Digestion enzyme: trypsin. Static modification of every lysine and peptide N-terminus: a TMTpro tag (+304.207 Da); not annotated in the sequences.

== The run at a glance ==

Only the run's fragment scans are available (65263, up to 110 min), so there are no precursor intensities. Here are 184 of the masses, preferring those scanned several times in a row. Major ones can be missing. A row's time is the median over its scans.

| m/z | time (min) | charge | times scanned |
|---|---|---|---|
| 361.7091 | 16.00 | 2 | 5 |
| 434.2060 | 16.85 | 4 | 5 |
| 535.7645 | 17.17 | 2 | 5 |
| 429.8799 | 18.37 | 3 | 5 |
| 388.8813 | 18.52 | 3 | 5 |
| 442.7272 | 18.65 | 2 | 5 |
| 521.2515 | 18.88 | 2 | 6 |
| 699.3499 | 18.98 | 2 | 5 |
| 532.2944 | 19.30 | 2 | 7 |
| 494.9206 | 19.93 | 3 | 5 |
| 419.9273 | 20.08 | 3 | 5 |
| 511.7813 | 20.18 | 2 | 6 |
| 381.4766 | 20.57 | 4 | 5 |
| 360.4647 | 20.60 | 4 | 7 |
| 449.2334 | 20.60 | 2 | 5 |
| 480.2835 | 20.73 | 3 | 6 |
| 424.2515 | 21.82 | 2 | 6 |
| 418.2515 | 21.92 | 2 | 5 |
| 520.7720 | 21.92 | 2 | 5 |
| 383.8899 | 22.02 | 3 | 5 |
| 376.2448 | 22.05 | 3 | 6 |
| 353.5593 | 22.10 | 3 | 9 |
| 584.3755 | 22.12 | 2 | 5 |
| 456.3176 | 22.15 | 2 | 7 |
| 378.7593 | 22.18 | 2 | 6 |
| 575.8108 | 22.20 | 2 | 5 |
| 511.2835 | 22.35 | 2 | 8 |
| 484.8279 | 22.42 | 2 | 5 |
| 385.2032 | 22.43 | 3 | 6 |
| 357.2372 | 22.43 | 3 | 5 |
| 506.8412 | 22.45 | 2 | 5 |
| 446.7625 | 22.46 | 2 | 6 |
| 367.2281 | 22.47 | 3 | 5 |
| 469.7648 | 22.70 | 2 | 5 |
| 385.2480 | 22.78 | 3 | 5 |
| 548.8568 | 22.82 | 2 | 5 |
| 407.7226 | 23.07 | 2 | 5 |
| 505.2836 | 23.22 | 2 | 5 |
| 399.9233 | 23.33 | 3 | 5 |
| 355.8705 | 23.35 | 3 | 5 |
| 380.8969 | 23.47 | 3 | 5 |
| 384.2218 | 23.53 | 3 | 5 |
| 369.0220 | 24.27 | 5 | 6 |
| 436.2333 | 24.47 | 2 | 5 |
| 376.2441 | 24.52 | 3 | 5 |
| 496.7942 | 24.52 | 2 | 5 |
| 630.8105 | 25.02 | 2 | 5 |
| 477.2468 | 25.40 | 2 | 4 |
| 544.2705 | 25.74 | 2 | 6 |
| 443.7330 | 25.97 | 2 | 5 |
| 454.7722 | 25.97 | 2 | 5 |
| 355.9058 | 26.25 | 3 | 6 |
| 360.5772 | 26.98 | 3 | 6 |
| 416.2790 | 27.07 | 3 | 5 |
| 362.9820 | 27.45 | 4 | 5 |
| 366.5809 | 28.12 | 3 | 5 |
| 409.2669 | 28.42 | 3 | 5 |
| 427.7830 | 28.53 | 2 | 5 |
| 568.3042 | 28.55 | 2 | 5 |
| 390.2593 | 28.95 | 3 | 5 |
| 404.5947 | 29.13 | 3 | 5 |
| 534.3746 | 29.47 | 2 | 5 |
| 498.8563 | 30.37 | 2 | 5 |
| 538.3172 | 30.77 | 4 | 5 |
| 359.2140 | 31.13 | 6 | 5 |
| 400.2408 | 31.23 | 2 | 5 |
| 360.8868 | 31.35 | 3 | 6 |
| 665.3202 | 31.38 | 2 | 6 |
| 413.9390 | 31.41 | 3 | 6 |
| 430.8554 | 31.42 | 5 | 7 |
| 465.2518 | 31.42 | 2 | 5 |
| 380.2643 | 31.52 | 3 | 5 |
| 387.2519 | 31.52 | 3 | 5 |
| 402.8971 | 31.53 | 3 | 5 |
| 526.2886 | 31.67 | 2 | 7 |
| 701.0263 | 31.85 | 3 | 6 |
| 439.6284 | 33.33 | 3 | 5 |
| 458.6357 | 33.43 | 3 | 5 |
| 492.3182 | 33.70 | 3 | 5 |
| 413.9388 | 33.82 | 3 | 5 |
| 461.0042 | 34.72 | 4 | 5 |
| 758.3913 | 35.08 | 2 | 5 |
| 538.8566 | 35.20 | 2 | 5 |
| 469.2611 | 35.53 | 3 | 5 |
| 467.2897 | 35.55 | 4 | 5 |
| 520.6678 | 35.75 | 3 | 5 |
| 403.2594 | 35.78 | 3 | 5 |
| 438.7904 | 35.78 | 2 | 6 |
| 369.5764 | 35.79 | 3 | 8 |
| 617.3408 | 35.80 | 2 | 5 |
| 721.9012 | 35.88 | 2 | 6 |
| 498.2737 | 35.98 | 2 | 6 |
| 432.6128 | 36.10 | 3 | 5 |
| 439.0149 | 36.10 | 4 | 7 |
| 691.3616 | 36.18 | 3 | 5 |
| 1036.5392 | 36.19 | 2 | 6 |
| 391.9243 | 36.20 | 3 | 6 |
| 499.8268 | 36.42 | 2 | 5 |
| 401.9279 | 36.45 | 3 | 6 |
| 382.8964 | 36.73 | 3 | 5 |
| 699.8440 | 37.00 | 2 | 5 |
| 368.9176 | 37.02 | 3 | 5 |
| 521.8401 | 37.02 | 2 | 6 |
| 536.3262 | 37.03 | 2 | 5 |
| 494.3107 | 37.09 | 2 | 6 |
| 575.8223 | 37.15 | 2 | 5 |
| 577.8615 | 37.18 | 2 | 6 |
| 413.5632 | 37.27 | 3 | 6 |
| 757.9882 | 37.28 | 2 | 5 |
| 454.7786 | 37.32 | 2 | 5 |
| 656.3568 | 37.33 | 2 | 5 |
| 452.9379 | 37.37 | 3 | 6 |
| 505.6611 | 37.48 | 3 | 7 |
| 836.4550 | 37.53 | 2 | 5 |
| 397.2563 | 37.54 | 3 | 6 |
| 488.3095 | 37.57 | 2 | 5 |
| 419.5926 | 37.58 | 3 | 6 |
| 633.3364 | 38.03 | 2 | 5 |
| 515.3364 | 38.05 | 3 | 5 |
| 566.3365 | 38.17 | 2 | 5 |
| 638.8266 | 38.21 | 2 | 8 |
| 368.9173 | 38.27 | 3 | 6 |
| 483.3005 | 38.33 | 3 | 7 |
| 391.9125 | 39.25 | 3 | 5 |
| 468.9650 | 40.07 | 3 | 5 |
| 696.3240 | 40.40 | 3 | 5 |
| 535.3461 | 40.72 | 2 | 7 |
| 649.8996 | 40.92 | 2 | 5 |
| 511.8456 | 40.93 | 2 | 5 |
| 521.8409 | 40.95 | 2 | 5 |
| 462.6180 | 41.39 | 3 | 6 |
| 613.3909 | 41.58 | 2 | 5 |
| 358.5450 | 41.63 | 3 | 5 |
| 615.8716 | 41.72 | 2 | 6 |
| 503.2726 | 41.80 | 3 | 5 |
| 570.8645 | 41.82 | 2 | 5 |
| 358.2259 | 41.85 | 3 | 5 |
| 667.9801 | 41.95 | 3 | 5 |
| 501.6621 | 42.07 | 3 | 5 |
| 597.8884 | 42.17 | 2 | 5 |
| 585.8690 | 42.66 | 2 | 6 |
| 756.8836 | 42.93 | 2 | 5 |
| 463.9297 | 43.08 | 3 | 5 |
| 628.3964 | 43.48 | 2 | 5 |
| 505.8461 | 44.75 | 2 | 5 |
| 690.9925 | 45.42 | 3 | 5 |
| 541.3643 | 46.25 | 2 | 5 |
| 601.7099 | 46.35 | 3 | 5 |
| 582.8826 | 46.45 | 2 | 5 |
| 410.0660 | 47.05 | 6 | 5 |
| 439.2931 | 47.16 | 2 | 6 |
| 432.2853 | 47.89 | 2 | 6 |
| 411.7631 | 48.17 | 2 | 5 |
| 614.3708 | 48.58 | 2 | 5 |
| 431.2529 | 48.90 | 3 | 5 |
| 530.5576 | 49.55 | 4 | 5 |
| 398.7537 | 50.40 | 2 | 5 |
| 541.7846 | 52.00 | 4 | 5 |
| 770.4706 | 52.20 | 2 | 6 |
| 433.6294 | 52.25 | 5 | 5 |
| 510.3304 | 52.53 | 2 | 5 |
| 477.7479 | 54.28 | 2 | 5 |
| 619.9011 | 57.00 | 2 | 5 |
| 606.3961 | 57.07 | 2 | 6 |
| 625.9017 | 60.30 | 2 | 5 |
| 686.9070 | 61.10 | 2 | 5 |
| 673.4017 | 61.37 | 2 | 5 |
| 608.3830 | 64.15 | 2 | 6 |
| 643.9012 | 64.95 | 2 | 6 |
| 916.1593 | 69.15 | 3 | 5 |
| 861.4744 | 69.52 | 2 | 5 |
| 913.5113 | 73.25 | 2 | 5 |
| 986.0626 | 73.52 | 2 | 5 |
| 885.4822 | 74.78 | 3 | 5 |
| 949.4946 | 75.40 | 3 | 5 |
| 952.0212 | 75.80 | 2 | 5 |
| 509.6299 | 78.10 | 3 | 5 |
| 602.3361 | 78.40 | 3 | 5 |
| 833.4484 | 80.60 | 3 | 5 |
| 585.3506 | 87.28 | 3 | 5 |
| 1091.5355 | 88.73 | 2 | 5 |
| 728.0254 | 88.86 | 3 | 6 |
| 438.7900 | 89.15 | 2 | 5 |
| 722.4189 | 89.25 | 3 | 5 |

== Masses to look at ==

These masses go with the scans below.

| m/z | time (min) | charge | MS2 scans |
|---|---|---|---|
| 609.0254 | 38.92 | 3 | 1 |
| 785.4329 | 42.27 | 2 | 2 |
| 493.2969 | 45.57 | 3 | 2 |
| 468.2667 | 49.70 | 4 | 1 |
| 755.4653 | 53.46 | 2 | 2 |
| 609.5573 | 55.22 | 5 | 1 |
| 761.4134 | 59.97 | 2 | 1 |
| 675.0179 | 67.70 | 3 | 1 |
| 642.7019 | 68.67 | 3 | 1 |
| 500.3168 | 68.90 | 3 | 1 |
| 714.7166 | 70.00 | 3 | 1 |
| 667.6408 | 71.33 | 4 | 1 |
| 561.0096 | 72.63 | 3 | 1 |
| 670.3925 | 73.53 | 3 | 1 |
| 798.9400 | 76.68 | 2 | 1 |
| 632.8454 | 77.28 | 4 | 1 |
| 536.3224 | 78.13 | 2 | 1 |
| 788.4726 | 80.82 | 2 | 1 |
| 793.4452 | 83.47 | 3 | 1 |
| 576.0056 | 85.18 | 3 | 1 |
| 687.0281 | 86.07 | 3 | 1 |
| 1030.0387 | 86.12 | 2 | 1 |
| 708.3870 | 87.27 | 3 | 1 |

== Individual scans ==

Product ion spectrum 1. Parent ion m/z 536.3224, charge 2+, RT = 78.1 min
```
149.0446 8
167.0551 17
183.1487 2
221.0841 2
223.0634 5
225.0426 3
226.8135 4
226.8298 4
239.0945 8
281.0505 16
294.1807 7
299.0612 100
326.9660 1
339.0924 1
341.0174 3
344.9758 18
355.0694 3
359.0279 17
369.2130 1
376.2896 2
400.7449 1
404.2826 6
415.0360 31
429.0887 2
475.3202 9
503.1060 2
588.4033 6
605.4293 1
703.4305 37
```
Fragment ions: no ion series assigned
Top candidate: no confident match

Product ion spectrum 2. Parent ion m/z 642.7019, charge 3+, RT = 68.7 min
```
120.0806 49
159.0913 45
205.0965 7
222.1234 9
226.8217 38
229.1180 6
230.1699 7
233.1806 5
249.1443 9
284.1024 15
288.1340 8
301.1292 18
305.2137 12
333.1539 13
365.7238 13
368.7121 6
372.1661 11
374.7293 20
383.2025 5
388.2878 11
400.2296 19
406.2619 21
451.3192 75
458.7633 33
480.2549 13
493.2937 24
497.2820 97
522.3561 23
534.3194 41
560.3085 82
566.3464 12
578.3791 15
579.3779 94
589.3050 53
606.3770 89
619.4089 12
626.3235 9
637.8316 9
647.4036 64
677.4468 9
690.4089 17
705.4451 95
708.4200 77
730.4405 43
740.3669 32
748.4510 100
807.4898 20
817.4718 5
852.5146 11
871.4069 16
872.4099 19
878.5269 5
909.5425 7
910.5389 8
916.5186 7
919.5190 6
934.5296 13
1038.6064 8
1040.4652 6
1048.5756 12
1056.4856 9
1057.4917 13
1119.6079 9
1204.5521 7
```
Fragment ions: {"451.32": "y1", "522.36": "y2", "579.38": "y3", "708.42": "y4", "807.49": "y5", "878.53": "y6", "406.26": "b1", "534.32": "b2", "647.40": "b3", "748.45": "b4", "934.53": "b5", "1048.58": "b6", "1119.61": "b7", "690.41": "y4-18", "730.44": "b4-18", "916.52": "b5-18", "619.41": "a3", "229.12": "int. VE", "288.13": "int. TW", "301.13": "int. WN", "372.17": "int. WNA", "159.09": "imm(W)", "305.21": "tag ion"}
Top candidate: TQLTWNAVEGAK (confident, 99%)
Probably mixed in: TSLVFGQM[Oxidation]NEPPGAR (3+), giving y4 400.23, b2 493.29, y5 497.28, b3 606.38, y6 626.32, b4 705.45, y7 740.37, b5 852.51

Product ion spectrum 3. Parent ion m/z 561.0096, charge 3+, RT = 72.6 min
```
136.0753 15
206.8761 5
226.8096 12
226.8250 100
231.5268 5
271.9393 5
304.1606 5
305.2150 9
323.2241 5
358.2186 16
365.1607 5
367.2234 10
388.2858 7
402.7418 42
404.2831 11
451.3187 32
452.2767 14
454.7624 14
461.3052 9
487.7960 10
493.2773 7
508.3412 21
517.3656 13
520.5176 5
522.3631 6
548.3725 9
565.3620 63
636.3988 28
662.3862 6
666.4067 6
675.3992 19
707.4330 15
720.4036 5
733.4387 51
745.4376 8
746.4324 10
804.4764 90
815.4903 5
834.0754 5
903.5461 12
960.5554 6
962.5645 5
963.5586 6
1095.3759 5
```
Fragment ions: {"451.32": "y1", "508.34": "y2", "565.36": "y3", "636.40": "y4", "707.43": "y5", "404.28": "b1", "517.37": "b2", "733.44": "b4", "804.48": "b5", "903.55": "b6", "305.22": "tag ion"}
Top candidate: VISEAVAAAGGK (confident, 99%)

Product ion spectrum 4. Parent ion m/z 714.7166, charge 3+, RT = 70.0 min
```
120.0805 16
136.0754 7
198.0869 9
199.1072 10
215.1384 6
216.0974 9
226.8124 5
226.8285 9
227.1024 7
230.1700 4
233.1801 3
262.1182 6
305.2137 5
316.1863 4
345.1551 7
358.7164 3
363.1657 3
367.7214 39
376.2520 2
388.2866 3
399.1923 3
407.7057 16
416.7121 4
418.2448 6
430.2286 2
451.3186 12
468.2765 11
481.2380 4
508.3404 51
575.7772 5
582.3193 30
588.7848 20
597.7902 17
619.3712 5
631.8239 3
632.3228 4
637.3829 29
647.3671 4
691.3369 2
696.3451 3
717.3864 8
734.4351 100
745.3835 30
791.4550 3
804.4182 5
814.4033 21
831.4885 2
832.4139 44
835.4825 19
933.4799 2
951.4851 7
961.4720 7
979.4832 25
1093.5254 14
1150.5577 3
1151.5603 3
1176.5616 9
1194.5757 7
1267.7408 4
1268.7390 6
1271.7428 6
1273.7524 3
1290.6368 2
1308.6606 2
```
Fragment ions: {"451.32": "y1", "508.34": "y2", "637.38": "y3", "734.44": "y4", "367.72": "y4^2+", "835.48": "y5", "418.24": "y5^2+", "468.28": "b1", "582.32": "b2", "745.38": "b3", "832.41": "b4", "979.48": "b5", "1093.53": "b6", "1194.58": "b7", "619.37": "y3-18", "358.72": "y4-18^2+", "814.40": "b4-18", "961.47": "b5-18", "1176.56": "b7-18", "1290.64": "b8-17", "717.39": "a3", "804.42": "a4", "951.49": "a5", "198.09": "int. NT-18", "199.11": "int. TP", "215.14": "int. TL", "216.10": "int. NT", "227.10": "int. PE", "262.12": "int. FN", "316.19": "int. TLT", "345.16": "int. FNT-18", "363.17": "int. FNT", "430.23": "int. NTLT", "120.08": "imm(F)", "136.08": "imm(Y)", "305.21": "tag ion"}
Top candidate: YNYSFNTLTPEGK (confident, 99%)

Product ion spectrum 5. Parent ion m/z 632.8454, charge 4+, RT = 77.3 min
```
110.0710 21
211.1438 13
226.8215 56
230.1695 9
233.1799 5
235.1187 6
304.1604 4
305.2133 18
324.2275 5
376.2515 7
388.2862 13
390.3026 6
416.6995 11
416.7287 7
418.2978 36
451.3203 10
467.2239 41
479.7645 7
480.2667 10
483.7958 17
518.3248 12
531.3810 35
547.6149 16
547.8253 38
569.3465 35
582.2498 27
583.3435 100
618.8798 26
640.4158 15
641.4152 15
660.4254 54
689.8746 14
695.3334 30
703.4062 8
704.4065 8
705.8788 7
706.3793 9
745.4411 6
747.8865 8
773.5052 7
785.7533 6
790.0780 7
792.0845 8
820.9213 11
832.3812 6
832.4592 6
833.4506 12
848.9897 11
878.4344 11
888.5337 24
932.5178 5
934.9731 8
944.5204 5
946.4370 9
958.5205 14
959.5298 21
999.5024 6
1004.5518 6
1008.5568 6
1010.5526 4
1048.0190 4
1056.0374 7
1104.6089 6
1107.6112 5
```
Fragment ions: {"304.16": "y2", "467.22": "y3", "582.25": "y4", "695.33": "y5", "416.70": "y6^2+", "946.44": "y7", "689.87": "y8^2+", "820.92": "y10^2+", "547.61": "y10^3+", "878.43": "y11^2+", "934.97": "y12^2+", "999.50": "y13^2+", "1056.04": "y14^2+", "418.30": "b1", "531.38": "b2", "660.43": "b3", "773.51": "b4", "888.53": "b5", "848.99": "b9^2+", "390.30": "a1", "110.07": "imm(H)", "305.21": "tag ion"}
Top candidate: LLEIDFDKNHLDYER (confident, 99%)

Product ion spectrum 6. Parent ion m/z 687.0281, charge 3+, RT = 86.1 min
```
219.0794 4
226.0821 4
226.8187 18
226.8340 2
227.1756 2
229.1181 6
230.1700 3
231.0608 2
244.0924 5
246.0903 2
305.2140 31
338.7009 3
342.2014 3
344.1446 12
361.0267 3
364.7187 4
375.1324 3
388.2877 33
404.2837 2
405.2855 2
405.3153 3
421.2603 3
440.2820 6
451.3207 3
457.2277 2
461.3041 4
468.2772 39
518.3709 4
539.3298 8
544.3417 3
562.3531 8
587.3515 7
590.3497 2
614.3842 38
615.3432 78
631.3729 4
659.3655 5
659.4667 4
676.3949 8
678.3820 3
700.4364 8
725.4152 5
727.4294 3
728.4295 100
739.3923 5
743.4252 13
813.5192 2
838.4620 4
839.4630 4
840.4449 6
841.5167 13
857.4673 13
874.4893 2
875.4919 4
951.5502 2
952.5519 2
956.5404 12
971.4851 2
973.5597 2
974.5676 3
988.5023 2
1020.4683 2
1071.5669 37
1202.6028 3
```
Fragment ions: {"614.38": "y2", "743.43": "y3", "857.47": "y4", "988.50": "y5", "468.28": "b1", "615.34": "b2", "728.43": "b3", "841.52": "b4", "956.54": "b5", "1071.57": "b6", "1202.60": "b7", "725.42": "y3-18", "839.46": "y4-18", "840.44": "y4-17", "971.49": "y5-17", "440.28": "a1", "587.35": "a2", "700.44": "a3", "813.52": "a4", "226.08": "int. NE-18", "227.18": "int. LL", "229.12": "int. LD", "231.06": "int. DD", "244.09": "int. NE", "246.09": "int. MN", "342.20": "int. LLD", "344.14": "int. LDD", "375.13": "int. MNE", "457.23": "int. LLDD", "544.34": "int. EK-18", "562.35": "int. EK", "676.39": "int. NEK", "305.21": "tag ion"}
Top candidate: YFLLDDMNEKY (confident, 99%)

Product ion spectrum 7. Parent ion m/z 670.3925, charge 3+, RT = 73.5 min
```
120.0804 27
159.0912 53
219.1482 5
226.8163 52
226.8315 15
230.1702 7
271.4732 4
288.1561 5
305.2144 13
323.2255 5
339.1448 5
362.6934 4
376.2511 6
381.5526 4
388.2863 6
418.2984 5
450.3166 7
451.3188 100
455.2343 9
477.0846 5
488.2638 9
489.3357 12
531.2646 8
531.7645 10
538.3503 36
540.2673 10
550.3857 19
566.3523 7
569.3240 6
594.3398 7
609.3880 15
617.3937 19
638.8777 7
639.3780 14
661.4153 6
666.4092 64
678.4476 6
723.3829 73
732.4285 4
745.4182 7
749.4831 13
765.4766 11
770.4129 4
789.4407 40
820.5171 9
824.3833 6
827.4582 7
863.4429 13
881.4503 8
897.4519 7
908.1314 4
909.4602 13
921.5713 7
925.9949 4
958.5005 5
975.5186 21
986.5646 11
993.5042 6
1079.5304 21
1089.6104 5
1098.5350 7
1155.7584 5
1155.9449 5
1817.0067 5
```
Fragment ions: {"451.32": "y1", "550.39": "y2", "678.45": "y3", "749.48": "y4", "820.52": "y5", "921.57": "y6", "639.38": "y9^2+", "376.25": "b1", "489.34": "b2", "617.39": "b3", "732.43": "b4", "789.44": "b5", "975.52": "b6", "661.42": "y3-17", "958.50": "b6-17", "159.09": "imm(W)", "305.21": "tag ion"}
Top candidate: AIQN[Deamidated]GWITAAQVK (confident, 99%)

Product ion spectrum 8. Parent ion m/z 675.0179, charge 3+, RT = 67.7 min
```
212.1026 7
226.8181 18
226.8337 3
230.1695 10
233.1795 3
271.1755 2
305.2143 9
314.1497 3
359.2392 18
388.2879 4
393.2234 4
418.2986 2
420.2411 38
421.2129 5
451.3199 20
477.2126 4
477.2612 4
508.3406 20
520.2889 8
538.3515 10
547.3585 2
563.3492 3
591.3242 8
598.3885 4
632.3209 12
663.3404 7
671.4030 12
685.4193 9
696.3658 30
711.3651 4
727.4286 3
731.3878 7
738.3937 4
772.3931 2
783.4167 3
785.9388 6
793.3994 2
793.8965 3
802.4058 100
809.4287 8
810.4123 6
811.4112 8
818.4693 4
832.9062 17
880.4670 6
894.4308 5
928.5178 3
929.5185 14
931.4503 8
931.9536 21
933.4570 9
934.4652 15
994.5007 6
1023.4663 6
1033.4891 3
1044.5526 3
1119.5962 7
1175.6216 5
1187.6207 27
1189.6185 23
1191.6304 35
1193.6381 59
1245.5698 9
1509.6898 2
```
Fragment ions: {"359.24": "y3", "894.43": "y7", "1023.47": "y8", "696.37": "y11^2+", "802.41": "y13^2+", "420.24": "b1", "632.32": "b3", "731.39": "b4", "711.37": "b9^2+", "832.91": "b11^2+", "271.18": "y2-17", "793.40": "y13-18^2+", "793.90": "y13-17^2+", "305.21": "tag ion"}
Top candidate: DPDVIREYEQDALR (confident, 99%)

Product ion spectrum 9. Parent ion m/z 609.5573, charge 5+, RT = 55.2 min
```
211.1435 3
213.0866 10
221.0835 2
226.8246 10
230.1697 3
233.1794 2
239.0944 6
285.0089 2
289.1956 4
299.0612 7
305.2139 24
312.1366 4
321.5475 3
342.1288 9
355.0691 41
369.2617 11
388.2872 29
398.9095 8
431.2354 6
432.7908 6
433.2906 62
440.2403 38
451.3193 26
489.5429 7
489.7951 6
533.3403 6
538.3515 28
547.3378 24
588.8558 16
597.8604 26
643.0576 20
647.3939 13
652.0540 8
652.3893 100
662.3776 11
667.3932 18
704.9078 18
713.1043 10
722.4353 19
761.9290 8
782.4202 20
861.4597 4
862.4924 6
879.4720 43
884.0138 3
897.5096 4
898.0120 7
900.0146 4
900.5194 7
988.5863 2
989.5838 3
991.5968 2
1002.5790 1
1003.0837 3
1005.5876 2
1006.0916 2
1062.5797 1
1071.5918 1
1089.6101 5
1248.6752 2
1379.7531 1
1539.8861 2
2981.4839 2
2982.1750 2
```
Fragment ions: {"451.32": "y1", "538.35": "y2", "667.39": "y3", "782.42": "y4", "879.47": "y5", "440.24": "y5^2+", "1089.61": "y7", "369.26": "b1^2+", "433.29": "b2^2+", "547.34": "b4^2+", "597.86": "b5^2+", "647.39": "b6^2+", "704.91": "b7^2+", "761.93": "b8^2+", "652.39": "b9^3+", "722.44": "b11^3+", "861.46": "y5-18", "431.24": "y5-18^2+", "1071.59": "y7-18", "588.86": "b5-18^2+", "211.14": "int. PL", "213.09": "int. PD", "342.13": "int. PDE", "662.38": "int. DNK", "305.21": "tag ion"}
Top candidate: KQPMTVDNKPLPDESK (confident, 99%)

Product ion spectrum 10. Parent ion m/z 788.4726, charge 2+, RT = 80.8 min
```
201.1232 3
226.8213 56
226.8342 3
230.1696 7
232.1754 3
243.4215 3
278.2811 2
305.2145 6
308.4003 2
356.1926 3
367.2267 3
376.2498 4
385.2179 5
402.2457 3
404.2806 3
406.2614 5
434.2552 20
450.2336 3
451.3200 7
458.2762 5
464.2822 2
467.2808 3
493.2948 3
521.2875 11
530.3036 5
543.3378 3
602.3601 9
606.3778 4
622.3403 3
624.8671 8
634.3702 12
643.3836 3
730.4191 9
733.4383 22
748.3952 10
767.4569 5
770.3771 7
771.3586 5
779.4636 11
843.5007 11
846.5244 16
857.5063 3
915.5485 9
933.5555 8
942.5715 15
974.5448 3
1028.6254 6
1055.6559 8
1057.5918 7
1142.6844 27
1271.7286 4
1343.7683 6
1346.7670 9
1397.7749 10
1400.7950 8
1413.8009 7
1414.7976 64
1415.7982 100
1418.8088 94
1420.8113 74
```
Fragment ions: {"402.25": "y3", "530.30": "y4", "643.38": "y5", "730.42": "y6", "843.50": "y7", "942.57": "y8", "1055.66": "y9", "1142.68": "y10", "434.26": "b1", "521.29": "b2", "634.37": "b3", "733.44": "b4", "846.52": "b5", "933.56": "b6", "385.22": "y3-17", "915.55": "b6-18", "1028.63": "b7-18", "406.26": "a1", "493.29": "a2", "606.38": "a3", "779.46": "precursor-18^2+", "356.19": "int. LQN", "305.21": "tag ion"}
Top candidate: ESIVISLQNLR (confident, 99%)

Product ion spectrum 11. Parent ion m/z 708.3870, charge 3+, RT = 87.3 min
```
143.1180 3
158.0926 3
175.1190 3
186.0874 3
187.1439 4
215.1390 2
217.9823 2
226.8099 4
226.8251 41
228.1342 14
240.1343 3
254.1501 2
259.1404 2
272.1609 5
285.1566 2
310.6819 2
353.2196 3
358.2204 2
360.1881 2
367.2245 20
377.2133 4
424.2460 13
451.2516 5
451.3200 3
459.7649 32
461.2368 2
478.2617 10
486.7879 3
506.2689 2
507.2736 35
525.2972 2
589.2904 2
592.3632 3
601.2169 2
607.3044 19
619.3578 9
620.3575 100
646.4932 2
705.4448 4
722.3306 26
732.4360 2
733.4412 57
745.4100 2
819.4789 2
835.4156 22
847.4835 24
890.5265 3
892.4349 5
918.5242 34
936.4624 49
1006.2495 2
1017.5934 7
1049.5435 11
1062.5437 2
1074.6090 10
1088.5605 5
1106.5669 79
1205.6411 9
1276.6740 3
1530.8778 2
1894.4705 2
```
Fragment ions: {"175.12": "y1", "377.21": "y3", "478.26": "y4", "607.30": "y5", "722.33": "y6", "835.42": "y7", "936.46": "y8", "1049.54": "y9", "1106.57": "y10", "1205.64": "y11", "1276.67": "y12", "507.27": "b2", "620.36": "b3", "733.44": "b4", "847.48": "b5", "918.52": "b6", "1017.59": "b7", "1074.61": "b8", "158.09": "y1-17", "259.14": "y2-17", "360.19": "y3-17", "461.24": "y4-17", "589.29": "y5-18", "1088.56": "y10-18", "592.36": "a3", "705.44": "a4", "890.53": "a6", "186.09": "int. NA", "187.14": "int. IT-28", "215.14": "int. IT", "228.13": "int. LN", "254.15": "int. GIT-18", "272.16": "int. GIT", "285.16": "int. NAV"}
Top candidate: SDILNAVGITLDETTTR (confident, 99%)

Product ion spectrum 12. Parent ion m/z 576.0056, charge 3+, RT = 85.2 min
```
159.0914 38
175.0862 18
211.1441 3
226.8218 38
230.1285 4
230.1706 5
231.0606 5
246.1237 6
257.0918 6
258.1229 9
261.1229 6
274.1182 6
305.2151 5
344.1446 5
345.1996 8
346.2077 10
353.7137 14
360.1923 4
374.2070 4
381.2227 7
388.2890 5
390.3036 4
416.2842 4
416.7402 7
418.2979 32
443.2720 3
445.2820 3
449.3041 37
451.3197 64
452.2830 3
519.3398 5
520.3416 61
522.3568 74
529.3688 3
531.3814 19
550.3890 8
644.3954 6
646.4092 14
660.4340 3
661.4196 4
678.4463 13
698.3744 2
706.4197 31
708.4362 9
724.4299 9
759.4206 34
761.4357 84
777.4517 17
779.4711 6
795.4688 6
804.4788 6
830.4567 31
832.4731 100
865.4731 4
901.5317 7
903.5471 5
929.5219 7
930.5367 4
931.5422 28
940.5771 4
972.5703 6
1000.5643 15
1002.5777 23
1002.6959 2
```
Fragment ions: no ion series assigned
Top candidate: unidentified

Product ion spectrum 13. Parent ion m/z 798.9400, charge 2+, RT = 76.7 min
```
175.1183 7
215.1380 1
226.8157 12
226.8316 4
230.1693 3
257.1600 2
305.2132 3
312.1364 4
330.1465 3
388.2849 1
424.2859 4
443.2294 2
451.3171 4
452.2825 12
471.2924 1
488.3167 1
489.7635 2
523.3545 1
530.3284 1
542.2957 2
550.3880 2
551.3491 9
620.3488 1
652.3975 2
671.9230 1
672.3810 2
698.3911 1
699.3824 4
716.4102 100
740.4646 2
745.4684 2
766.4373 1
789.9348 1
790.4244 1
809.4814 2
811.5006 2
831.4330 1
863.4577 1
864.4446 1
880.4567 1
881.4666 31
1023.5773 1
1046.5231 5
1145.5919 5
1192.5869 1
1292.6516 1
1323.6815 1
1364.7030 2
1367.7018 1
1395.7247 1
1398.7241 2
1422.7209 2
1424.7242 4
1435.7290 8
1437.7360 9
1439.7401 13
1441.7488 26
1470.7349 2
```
Fragment ions: {"175.12": "y1", "488.32": "y4", "716.41": "y6", "831.43": "y7", "1046.52": "y9", "1145.59": "y10", "452.28": "b1", "551.35": "b2", "652.40": "b3", "766.44": "b4", "881.47": "b5", "1323.68": "b9", "257.16": "y2-17", "471.29": "y4-17", "698.39": "y6-18", "699.38": "y6-17", "863.46": "b5-18", "864.44": "b5-17", "1192.59": "b8-18", "424.29": "a1", "523.35": "a2", "789.93": "precursor-18^2+", "790.42": "precursor-17^2+", "215.14": "int. TL", "312.14": "int. PMT-18", "330.15": "int. PMT", "443.23": "int. PMTL", "542.30": "int. PMTLV", "305.21": "tag ion"}
Top candidate: FVTNDPMTLVR (confident, 99%)

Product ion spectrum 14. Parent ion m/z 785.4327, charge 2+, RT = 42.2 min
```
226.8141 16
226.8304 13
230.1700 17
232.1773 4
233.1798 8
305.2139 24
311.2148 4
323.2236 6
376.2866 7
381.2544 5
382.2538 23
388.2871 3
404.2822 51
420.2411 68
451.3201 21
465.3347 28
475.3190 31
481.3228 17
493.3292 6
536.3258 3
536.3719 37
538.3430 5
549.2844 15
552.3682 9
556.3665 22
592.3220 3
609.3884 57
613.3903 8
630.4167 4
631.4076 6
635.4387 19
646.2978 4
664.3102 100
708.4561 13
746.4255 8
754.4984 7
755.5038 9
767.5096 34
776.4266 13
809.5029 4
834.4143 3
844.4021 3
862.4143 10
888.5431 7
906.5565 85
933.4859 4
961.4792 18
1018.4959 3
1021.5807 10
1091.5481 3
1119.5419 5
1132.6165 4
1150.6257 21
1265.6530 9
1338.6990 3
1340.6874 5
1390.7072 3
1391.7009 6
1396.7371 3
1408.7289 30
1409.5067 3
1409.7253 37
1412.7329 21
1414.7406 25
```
Fragment ions: {"451.32": "y1", "552.37": "y2", "609.39": "y3", "708.46": "y4", "809.50": "y5", "906.56": "y6", "1021.58": "y7", "1150.63": "y8", "420.24": "b1", "549.28": "b2", "664.31": "b3", "862.41": "b5", "961.48": "b6", "1018.50": "b7", "1119.54": "b8", "888.54": "y6-18", "1132.62": "y8-18", "646.30": "b3-18", "844.40": "b5-18", "834.41": "a5", "933.49": "a6", "1091.55": "a8", "776.43": "precursor-18^2+", "305.21": "tag ion"}
Top candidate: N[Deamidated]EDPTVGTK (confident, 99%)

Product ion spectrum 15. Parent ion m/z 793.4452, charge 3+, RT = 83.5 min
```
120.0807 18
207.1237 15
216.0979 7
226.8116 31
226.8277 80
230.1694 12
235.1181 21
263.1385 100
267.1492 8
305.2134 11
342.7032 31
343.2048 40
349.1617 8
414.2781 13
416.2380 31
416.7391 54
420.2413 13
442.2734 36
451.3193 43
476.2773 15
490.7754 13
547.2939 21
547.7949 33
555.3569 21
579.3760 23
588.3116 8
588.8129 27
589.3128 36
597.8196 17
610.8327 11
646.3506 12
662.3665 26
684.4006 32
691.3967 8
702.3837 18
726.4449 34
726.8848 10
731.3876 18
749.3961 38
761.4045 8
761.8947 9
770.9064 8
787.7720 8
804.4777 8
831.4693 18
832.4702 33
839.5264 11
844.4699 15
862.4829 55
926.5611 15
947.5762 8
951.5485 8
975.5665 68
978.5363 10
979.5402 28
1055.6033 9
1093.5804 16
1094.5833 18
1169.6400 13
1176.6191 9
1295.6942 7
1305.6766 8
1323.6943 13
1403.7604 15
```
Fragment ions: {"451.32": "y1", "579.38": "y2", "726.44": "y3", "839.53": "y4", "926.56": "y5", "1055.60": "y6", "1169.64": "y7", "1403.76": "y9", "702.38": "y9^2+", "420.24": "b1", "662.37": "b3", "749.40": "b4", "862.48": "b5", "975.57": "b6", "726.88": "b10^2+", "731.39": "b4-18", "844.47": "b5-18", "761.89": "b11-17^2+", "947.58": "a6", "787.77": "precursor-17^3+", "349.16": "int. PHN", "120.08": "imm(F)", "305.21": "tag ion"}
Top candidate: DIESLLPHNESLFQK (confident, 99%)

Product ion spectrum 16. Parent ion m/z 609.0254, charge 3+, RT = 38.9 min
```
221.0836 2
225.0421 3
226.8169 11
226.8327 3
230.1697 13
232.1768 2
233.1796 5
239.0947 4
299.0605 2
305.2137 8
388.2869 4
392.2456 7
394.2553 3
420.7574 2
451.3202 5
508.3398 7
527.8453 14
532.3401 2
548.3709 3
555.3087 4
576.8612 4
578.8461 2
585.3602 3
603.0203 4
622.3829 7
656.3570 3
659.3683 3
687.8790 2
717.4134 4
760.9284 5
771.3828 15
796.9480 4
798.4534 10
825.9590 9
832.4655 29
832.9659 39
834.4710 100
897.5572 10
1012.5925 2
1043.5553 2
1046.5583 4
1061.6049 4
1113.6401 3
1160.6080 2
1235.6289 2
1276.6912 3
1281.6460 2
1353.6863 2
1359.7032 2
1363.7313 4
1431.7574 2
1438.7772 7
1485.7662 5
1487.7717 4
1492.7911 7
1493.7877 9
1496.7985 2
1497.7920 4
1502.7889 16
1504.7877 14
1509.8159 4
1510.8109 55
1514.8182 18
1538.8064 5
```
Fragment ions: {"451.32": "y1", "508.34": "y2", "622.38": "y3", "527.85": "y4^2+", "585.36": "y5^2+", "717.41": "y7^2+", "392.25": "b1", "555.31": "b2", "656.36": "b3", "771.38": "b4", "659.37": "b6^2+", "687.88": "b7^2+", "603.02": "precursor-18^3+", "305.21": "tag ion"}
Top candidate: SYTDKNGK (fairly confident, 90%)

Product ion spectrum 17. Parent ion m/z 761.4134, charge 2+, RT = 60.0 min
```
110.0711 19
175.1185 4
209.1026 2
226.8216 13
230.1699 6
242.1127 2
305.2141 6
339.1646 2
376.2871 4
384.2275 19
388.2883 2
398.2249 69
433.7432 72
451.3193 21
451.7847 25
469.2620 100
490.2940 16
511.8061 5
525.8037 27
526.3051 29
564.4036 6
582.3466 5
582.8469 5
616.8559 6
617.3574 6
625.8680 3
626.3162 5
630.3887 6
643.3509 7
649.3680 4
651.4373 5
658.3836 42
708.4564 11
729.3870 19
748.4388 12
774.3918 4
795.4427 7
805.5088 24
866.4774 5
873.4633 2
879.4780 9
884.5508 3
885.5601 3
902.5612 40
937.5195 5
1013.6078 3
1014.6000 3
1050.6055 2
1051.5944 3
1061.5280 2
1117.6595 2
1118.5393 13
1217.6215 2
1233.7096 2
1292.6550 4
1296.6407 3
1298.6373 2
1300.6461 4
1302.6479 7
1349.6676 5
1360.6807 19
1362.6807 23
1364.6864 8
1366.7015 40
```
Fragment ions: {"175.12": "y1", "643.35": "y6", "774.39": "y7", "873.46": "y8", "1061.53": "y10", "1118.54": "y11", "649.37": "b4", "748.44": "b5", "879.48": "b6", "626.32": "y6-17", "376.29": "a1", "305.21": "tag ion"}
Top candidate: VGGMVMPGSVQR (fairly confident, 90%)
Probably mixed in: GGAPAHAALLSQPPGSLK (3+), giving y1 451.32, b3 490.29, y2 564.40, y3 651.44, b5 658.38, y4 708.46, b6 795.44, y5 805.51, b7 866.48, y6 902.56, b8 937.52, b9 1050.61, y8 1117.66

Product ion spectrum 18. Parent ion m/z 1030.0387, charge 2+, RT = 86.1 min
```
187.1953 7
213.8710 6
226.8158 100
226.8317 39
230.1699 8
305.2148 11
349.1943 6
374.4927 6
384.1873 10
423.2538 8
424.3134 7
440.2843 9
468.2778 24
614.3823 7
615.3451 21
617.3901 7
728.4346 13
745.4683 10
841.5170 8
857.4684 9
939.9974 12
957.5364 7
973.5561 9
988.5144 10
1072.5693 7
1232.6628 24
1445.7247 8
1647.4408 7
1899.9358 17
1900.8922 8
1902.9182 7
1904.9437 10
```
Same neutral mass as scan 6, at another charge and at about the same time. The peaks in common include scan 6's b1, b2, b3, b4, y2, y4 and y5.
Fragment ions: {"614.38": "y2", "857.47": "y4", "988.51": "y5", "468.28": "b1", "615.35": "b2", "728.43": "b3", "841.52": "b4", "440.28": "a1", "305.21": "tag ion"}
Top candidate: YFLLDDMNEKY (confident, 99%)

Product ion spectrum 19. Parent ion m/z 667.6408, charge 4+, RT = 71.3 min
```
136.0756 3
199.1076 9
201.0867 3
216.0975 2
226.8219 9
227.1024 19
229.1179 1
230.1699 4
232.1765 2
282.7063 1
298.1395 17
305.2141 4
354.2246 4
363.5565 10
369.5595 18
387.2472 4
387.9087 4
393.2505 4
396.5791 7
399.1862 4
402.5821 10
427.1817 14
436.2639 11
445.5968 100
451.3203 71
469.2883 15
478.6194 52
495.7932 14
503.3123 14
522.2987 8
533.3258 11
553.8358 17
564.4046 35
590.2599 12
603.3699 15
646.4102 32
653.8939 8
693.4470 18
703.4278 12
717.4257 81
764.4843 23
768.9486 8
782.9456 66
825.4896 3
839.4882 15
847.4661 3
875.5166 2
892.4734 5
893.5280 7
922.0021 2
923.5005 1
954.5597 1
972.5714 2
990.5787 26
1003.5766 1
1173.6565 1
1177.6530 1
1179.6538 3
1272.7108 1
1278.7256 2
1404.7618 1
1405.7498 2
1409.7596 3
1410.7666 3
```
Fragment ions: {"451.32": "y1", "564.40": "y2", "282.71": "y2^2+", "693.45": "y3", "764.48": "y4", "893.53": "y5", "990.58": "y6", "495.79": "y6^2+", "503.31": "b3^2+", "553.84": "b4^2+", "369.56": "b4^3+", "603.37": "b5^2+", "402.58": "b5^3+", "445.60": "b6^3+", "717.43": "b7^2+", "478.62": "b7^3+", "782.95": "b8^2+", "522.30": "b8^3+", "839.49": "b9^2+", "875.52": "y5-18", "972.57": "y6-18", "199.11": "int. PE-28", "201.09": "int. EA", "227.10": "int. PE", "229.12": "int. VE", "298.14": "int. PEA", "427.18": "int. PEAE", "305.21": "tag ion"}
Top candidate: MKHTVEVMIPEAEIK (confident, 99%)

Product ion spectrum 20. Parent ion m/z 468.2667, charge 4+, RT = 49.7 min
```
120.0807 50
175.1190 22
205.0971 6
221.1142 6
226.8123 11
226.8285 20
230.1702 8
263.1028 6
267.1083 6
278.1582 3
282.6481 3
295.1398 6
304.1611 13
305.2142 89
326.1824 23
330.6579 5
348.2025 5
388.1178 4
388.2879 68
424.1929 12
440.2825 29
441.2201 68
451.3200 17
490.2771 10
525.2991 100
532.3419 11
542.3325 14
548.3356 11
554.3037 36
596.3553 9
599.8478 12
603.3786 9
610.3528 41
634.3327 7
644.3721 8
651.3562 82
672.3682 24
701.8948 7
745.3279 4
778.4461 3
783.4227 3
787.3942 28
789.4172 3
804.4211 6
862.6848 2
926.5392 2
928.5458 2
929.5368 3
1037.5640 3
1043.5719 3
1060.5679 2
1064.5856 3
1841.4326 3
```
Fragment ions: {"175.12": "y1", "304.16": "y2", "441.22": "y3", "221.11": "y3^2+", "554.30": "y4", "651.36": "y5", "326.18": "y5^2+", "542.33": "y6^2+", "599.85": "y7^2+", "701.89": "y9^2+", "525.30": "b2", "672.37": "b3", "787.39": "b4", "610.35": "b5^2+", "424.19": "y3-17", "634.33": "y5-17", "440.28": "a1", "644.37": "a3", "205.10": "int. GF", "263.10": "int. FD", "267.11": "int. HE", "348.20": "int. PLH", "548.34": "int. DK", "120.08": "imm(F)", "305.21": "tag ion"}
Top candidate: YGFDKPLHER (leaning, 80%); YGFDKPIHER (doubtful, 15%)
The sequence fits with Ile and with Leu.

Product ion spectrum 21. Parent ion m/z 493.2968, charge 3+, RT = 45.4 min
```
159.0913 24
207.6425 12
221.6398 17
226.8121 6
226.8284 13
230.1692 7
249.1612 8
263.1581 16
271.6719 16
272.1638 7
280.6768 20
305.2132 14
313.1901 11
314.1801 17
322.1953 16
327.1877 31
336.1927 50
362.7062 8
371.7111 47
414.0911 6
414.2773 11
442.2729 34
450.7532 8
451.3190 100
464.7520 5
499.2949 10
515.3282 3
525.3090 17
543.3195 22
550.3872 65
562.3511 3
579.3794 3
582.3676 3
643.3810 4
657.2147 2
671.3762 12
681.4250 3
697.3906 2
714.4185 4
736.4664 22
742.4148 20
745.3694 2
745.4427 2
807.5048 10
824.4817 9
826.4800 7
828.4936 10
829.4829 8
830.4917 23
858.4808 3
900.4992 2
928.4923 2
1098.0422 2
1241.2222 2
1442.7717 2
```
Fragment ions: {"451.32": "y1", "550.39": "y2", "736.47": "y3", "807.50": "y4", "442.27": "b1", "221.64": "b1^2+", "543.32": "b2", "272.16": "b2^2+", "671.38": "b3", "336.19": "b3^2+", "742.41": "b4", "371.71": "b4^2+", "928.49": "b5", "464.75": "b5^2+", "525.31": "b2-18", "263.16": "b2-18^2+", "327.19": "b3-18^2+", "362.71": "b4-18^2+", "414.28": "a1", "515.33": "a2", "643.38": "a3", "714.42": "a4", "900.50": "a5", "159.09": "imm(W)", "305.21": "tag ion"}
Top candidate: HTQAWVK (confident, 99%)

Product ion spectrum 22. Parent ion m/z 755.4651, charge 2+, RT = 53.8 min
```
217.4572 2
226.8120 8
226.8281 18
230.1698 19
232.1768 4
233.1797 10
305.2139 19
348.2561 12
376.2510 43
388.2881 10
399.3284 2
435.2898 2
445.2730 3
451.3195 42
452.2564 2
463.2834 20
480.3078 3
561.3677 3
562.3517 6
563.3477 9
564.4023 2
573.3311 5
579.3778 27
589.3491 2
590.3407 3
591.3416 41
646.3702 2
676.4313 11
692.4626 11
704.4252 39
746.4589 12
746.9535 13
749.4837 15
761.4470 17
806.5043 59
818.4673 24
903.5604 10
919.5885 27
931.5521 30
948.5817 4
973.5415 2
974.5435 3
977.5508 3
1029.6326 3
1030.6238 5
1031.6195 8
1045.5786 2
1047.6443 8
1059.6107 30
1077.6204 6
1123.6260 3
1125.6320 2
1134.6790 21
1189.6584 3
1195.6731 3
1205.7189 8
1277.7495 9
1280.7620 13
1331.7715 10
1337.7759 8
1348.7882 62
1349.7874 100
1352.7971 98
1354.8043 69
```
Fragment ions: {"451.32": "y1", "579.38": "y2", "692.46": "y3", "749.48": "y4", "806.50": "y5", "919.59": "y6", "1047.64": "y7", "1134.68": "y8", "376.25": "b1", "463.28": "b2", "591.34": "b3", "704.43": "b4", "761.45": "b5", "818.47": "b6", "931.55": "b7", "1059.61": "b8", "561.37": "y2-18", "562.35": "y2-17", "1030.62": "y7-17", "445.27": "b2-18", "573.33": "b3-18", "348.26": "a1", "435.29": "a2", "563.35": "a3", "676.43": "a4", "903.56": "a7", "1031.62": "a8", "746.46": "precursor-18^2+", "746.95": "precursor-17^2+", "305.21": "tag ion"}
Top candidate: ASQLGGLQK (confident, 99%)

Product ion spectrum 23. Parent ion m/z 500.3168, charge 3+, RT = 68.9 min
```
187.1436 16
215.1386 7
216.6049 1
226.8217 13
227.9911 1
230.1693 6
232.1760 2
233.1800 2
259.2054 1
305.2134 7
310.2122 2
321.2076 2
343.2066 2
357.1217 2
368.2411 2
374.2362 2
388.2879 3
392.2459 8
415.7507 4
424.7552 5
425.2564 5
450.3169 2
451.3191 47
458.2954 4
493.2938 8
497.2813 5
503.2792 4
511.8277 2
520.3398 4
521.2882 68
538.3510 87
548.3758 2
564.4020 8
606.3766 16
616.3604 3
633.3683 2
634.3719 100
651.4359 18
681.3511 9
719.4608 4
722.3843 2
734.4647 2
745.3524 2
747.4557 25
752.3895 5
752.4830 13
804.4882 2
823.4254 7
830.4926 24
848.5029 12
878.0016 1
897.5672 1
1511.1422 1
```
Fragment ions: {"451.32": "y1", "538.35": "y2", "651.44": "y3", "752.48": "y4", "392.25": "b1", "521.29": "b2", "634.37": "b3", "747.46": "b4", "848.50": "b5", "520.34": "y2-18", "734.46": "y4-18", "503.28": "b2-18", "616.36": "b3-18", "830.49": "b5-18", "493.29": "a2", "606.38": "a3", "719.46": "a4", "187.14": "int. IT-28", "215.14": "int. IT", "305.21": "tag ion"}
Top candidate: SELITLSK (confident, 99%)

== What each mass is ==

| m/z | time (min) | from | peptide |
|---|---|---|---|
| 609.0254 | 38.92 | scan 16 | SYTDKNGK |
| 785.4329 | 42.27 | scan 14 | N[Deamidated]EDPTVGTK |
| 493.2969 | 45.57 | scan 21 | HTQAWVK |
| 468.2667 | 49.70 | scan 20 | YGFDKPLHER (I or L uncertain) |
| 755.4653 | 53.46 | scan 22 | ASQLGGLQK |
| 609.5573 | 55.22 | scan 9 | KQPMTVDNKPLPDESK |
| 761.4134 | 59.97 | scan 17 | VGGMVMPGSVQR |
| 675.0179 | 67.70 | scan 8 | DPDVIREYEQDALR |
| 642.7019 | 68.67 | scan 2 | TQLTWNAVEGAK |
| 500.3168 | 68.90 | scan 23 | SELITLSK |
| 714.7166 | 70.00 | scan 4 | YNYSFNTLTPEGK |
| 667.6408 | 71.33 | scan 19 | MKHTVEVMIPEAEIK |
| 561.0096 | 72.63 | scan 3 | VISEAVAAAGGK |
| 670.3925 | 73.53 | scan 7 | AIQN[Deamidated]GWITAAQVK |
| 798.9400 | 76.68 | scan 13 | FVTNDPMTLVR |
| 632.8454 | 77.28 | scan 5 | LLEIDFDKNHLDYER |
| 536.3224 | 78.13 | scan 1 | unknown |
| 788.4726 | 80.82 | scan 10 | ESIVISLQNLR |
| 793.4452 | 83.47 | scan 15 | DIESLLPHNESLFQK |
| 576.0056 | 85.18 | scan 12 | unknown |
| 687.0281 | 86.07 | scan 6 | YFLLDDMNEKY |
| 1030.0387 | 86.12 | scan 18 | YFLLDDMNEKY |
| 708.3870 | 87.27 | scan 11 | SDILNAVGITLDETTTR |